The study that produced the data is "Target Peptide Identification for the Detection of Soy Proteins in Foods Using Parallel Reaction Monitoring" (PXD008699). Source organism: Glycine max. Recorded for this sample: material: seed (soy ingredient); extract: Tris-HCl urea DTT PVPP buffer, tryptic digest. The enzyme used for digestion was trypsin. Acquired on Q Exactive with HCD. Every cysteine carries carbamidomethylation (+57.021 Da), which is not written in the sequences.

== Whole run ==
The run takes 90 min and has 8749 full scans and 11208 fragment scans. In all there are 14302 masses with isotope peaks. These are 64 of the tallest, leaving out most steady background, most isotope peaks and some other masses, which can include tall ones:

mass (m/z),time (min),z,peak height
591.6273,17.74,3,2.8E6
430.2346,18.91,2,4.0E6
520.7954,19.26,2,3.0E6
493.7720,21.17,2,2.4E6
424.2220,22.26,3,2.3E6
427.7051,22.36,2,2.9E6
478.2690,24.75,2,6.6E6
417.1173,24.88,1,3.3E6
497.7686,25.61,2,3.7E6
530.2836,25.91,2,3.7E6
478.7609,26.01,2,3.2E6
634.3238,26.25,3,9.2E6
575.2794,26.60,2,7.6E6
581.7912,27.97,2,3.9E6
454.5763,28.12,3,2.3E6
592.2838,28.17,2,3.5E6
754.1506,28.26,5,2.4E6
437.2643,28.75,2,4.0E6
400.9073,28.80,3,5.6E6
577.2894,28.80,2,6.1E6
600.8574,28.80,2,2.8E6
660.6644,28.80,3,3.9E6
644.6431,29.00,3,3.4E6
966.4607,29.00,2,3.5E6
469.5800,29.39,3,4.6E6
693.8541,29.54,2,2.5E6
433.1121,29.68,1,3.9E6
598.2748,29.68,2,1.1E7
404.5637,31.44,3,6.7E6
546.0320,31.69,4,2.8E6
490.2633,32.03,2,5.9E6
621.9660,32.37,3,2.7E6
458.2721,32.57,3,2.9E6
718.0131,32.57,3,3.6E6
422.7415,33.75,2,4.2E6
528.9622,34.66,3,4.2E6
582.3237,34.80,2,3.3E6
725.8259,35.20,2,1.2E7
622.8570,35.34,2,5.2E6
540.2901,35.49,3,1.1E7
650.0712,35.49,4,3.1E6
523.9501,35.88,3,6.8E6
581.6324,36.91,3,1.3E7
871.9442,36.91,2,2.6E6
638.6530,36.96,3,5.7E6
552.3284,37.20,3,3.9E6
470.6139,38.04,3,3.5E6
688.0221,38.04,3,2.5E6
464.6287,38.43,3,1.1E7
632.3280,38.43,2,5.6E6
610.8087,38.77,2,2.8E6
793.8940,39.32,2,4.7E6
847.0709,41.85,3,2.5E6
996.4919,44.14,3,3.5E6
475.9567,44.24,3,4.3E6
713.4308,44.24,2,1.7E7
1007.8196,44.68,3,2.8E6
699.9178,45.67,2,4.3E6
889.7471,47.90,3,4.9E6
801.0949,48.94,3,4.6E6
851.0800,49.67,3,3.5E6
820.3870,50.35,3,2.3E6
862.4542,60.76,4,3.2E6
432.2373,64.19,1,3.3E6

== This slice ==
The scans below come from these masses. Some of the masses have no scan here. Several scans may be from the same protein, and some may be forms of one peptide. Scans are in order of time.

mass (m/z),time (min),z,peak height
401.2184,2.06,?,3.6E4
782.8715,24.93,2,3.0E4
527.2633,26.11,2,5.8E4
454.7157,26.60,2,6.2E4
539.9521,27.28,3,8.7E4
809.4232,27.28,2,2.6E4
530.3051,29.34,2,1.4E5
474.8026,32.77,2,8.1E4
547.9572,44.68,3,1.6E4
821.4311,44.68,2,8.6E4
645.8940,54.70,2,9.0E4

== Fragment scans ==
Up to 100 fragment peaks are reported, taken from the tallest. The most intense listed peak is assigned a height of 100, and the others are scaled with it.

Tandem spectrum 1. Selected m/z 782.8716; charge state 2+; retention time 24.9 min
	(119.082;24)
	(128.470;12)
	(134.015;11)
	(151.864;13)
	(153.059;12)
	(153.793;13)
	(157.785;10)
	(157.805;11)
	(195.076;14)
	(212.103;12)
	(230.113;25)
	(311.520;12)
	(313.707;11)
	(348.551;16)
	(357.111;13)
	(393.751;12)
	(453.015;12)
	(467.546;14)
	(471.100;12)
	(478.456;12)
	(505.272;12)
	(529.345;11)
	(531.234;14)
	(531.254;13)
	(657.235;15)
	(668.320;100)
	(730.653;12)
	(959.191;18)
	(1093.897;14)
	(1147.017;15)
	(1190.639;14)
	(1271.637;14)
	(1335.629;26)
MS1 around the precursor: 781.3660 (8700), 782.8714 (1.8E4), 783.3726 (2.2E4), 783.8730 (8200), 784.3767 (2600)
Assigned peaks: 505.272: y5, 1335.629: y14, 668.320: y14++, 230.113: b2 +TQ, 1271.637: y14-CH4SO, 212.103: b2-H2O
Match: TQPGGASSVM[+15.9949]QSAATR (60%)
Protein: SMP domain-containing protein (PM24, I1LE41), if the peptide is right

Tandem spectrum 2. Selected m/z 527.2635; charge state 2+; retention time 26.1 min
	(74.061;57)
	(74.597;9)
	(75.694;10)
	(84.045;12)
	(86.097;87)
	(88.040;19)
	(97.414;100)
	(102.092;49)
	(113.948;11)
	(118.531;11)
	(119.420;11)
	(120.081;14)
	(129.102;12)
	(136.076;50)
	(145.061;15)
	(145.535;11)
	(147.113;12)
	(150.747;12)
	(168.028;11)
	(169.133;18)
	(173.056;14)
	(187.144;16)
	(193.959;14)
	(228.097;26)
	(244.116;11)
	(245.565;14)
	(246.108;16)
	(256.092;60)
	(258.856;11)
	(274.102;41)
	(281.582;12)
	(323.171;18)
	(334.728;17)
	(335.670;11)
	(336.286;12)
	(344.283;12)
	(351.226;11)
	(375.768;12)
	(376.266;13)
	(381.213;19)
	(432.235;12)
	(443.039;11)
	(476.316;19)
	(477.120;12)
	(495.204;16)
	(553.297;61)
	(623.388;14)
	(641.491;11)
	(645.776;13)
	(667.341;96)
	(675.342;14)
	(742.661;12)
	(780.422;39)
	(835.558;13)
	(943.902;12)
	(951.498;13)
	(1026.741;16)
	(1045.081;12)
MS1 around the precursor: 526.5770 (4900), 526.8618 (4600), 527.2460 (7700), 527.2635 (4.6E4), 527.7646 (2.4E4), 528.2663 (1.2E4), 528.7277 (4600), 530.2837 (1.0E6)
Assigned peaks: 147.113: y1 +K, 381.213: y3 +SF, 553.297: y5 +TA, 667.341: y6 +N, 780.422: y7 +I, 173.056: b2 +DG, 274.102: b3 +T, 129.102: y1-H2O, 432.235: y8-H2O++, 256.092: b3-H2O, 88.040: a1, 145.061: a2, 246.108: a3, 74.061: Imm-T, 86.097: Imm-L/I, 120.081: Imm-F
Match: DGTINTASFK (99%)
Protein: Probable bifunctional TENA-E protein (TENA_E, Q9SWB6)

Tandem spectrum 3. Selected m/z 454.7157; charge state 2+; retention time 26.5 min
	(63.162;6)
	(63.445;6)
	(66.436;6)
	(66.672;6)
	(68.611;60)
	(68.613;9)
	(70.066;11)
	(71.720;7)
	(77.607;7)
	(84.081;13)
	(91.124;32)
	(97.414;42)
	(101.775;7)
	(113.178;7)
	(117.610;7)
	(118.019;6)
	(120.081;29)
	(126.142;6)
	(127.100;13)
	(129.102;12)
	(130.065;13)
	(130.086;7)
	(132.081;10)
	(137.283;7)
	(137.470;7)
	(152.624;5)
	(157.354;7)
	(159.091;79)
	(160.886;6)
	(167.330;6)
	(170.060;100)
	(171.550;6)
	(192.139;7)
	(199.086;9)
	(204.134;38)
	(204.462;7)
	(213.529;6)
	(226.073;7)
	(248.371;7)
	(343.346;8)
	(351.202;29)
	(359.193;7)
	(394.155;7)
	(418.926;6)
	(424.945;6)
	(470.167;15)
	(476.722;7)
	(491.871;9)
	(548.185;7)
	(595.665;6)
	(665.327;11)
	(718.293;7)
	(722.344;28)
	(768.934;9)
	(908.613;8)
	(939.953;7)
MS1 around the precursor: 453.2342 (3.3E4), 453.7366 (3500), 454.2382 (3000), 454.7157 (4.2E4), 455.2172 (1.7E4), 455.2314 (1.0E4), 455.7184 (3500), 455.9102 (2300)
Assigned peaks: 204.134: y2 +GK, 351.202: y3 +F, 665.327: y6 +NEA, 722.344: y7 +G, 129.102: y1-H2O, 130.086: y1-NH3, 470.167: b4-NH3, 84.081: Imm-K-NH3, 120.081: Imm-F, 159.091: Imm-W
Match: WGNEAFGK (99%)
Protein: Probable bifunctional TENA-E protein (TENA_E, Q9SWB6)

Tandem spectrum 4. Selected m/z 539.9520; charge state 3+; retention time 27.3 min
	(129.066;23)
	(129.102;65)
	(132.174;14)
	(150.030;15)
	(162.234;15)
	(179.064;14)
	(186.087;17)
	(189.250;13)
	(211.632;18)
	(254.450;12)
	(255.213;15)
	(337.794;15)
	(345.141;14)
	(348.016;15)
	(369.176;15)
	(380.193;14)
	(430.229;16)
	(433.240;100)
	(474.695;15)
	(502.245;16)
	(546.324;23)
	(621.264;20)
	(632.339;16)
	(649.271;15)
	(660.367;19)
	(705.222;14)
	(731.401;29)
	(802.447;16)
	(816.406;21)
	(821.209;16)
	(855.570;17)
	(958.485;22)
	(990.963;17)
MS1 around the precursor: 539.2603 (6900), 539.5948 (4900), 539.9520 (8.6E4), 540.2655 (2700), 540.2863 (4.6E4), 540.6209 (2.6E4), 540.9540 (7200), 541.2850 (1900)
Assigned peaks: 433.240: y5, 546.324: y6 +I, 660.367: y7 +N, 731.401: y8 +A, 802.447: y9 +A, 129.066: b2 +AG, 345.141: b4 +ES, 816.406: b8, 958.485: b10 +AA, 129.102: y1-H2O, 430.229: int(KETA)
Match: AGESIKETAANIGASAK (90%)
Protein: Late embryosis abundant group 4 protein PM9 (gGmpm9, Q01527)

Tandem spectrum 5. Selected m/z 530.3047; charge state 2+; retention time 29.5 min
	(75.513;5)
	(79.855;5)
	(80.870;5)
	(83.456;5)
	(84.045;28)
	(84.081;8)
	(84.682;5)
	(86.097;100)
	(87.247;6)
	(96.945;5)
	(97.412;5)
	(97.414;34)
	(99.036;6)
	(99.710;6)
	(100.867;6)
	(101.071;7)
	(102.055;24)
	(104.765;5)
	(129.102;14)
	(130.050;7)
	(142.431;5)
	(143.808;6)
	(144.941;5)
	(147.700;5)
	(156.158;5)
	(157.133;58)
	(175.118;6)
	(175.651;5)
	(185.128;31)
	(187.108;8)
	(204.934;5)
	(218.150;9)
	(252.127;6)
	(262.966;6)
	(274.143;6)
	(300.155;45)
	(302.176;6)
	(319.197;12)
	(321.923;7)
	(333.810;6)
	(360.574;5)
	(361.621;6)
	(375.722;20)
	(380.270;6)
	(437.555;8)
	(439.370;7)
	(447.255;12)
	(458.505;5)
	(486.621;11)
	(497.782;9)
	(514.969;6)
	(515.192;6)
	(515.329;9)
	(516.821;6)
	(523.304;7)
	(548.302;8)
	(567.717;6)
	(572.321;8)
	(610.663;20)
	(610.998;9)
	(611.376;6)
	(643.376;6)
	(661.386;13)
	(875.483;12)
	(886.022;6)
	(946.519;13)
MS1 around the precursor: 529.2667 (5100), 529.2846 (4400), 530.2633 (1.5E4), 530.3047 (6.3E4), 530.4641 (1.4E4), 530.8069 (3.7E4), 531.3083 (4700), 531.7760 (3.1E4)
Assigned peaks: 218.150: y2 +AK, 319.197: y3 +T, 447.255: y5 +GA, 548.302: y6 +T, 661.386: y7 +L, 875.483: y9 +DV, 946.519: y10 +A, 185.128: b2 +LA, 300.155: b3 +D, 129.102: y1-H2O, 643.376: y7-H2O, 157.133: a2, 84.081: Imm-K-NH3, 86.097: Imm-L/I
Match: LADVLTGATAK (99%)
Protein: SMP domain-containing protein (PM24, I1LE41)

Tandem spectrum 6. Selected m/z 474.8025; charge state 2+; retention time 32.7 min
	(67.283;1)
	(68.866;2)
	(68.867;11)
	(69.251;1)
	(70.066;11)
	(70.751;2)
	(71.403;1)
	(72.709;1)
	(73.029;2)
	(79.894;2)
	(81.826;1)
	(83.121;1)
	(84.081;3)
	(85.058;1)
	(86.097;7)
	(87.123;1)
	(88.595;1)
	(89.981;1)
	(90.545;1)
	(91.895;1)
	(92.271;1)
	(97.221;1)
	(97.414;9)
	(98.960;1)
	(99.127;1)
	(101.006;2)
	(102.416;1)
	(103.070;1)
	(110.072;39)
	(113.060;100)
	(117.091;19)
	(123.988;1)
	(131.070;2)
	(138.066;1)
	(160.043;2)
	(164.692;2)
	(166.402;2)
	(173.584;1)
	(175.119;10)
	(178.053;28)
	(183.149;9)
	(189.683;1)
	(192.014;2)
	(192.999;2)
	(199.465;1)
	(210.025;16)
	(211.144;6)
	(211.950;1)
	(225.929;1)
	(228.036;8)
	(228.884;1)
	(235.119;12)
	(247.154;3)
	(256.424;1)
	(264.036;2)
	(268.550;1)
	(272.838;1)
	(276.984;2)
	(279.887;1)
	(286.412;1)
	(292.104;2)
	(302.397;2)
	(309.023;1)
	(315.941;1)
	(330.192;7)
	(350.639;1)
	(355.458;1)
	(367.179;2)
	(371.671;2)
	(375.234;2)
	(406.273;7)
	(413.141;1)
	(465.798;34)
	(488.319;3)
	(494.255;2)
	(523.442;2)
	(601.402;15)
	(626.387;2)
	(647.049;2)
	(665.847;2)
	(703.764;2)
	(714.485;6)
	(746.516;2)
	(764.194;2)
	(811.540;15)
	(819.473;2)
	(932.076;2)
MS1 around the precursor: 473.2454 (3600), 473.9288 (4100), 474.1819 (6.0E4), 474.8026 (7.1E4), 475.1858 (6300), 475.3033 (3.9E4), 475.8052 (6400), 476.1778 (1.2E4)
Assigned peaks: 175.119: y1 +R, 375.234: y3 +SI, 488.319: y4 +I, 601.402: y5 +I, 714.485: y6 +L, 811.540: y7 +P, 406.273: y7++, 235.119: b2 +HP, 330.192: b3-H2O, 465.798: precursor-H2O++, 70.066: Imm-P, 86.097: Imm-L/I, 110.072: Imm-H
Match: HPLIISIR (99%)
Protein: Probable bifunctional TENA-E protein (TENA_E, Q9SWB6)

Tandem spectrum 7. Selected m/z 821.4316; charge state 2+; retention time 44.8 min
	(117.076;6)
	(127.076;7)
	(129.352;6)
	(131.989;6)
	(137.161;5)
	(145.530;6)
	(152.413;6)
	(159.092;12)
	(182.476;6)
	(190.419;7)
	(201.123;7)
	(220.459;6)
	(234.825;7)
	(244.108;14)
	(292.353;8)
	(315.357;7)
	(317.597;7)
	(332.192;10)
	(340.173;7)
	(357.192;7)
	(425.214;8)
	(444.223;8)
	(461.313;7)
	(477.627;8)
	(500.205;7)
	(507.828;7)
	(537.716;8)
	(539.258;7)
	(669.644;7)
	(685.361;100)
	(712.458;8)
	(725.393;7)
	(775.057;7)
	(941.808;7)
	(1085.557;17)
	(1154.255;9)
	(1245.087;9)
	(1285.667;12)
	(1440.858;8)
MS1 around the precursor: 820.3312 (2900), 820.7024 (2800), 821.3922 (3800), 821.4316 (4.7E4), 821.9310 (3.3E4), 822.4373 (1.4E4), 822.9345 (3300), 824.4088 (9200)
Assigned peaks: 332.192: y3 +ANK, 685.361: y6 +PQQ, 1085.557: y10, 1285.667: y12 +SL, 244.108: b2 +WG, 357.192: b3 +I, 444.223: b4 +S, 201.123: int(IS), 425.214: int(PQQA), 539.258: int(PQQAN), 159.092: Imm-W
Match: WGISLSDVVPQQANK (90%)
Protein: Probable bifunctional TENA-E protein (TENA_E, Q9SWB6)

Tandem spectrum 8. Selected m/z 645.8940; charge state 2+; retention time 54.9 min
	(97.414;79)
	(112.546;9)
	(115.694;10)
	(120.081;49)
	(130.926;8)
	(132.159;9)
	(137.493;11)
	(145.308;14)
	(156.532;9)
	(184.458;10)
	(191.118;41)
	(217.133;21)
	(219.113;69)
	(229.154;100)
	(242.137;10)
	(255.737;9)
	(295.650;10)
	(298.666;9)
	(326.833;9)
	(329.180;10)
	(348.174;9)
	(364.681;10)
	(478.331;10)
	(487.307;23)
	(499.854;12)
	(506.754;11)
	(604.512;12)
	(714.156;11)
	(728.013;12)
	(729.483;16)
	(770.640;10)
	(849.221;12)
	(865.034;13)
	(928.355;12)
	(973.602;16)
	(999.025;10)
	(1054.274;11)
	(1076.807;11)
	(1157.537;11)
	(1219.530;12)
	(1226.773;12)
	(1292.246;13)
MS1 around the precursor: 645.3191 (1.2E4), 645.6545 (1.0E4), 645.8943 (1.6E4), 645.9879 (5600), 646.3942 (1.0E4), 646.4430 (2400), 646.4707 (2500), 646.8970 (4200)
Assigned peaks: 729.483: y7, 973.602: y9 +PF, 487.307: y9++, 219.113: b2 +AF, 191.118: a2, 120.081: Imm-F
Match: AFVPFVASVLIK (90%)
Protein: Probable bifunctional TENA-E protein (TENA_E, Q9SWB6)

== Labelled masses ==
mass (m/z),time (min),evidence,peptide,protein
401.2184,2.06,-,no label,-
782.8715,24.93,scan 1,TQPGGASSVM[+15.9949]QSAATR (uncertain),"PM24, if the peptide is right"
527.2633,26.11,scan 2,DGTINTASFK,TENA_E
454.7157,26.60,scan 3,WGNEAFGK,TENA_E
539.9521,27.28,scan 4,AGESIKETAANIGASAK,gGmpm9
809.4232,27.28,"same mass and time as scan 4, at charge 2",AGESIKETAANIGASAK,gGmpm9
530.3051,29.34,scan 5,LADVLTGATAK,PM24
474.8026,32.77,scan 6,HPLIISIR,TENA_E
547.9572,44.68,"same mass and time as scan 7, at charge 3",WGISLSDVVPQQANK,TENA_E
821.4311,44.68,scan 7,WGISLSDVVPQQANK,TENA_E
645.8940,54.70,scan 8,AFVPFVASVLIK,TENA_E

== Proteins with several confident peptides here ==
- Scans 2, 3, 6, 7 and 8: 5 peptides of Probable bifunctional TENA-E protein (TENA_E, Q9SWB6). These scans cover residues 32-49, 61-72, 107-121 and 176-183 of its 229 residues.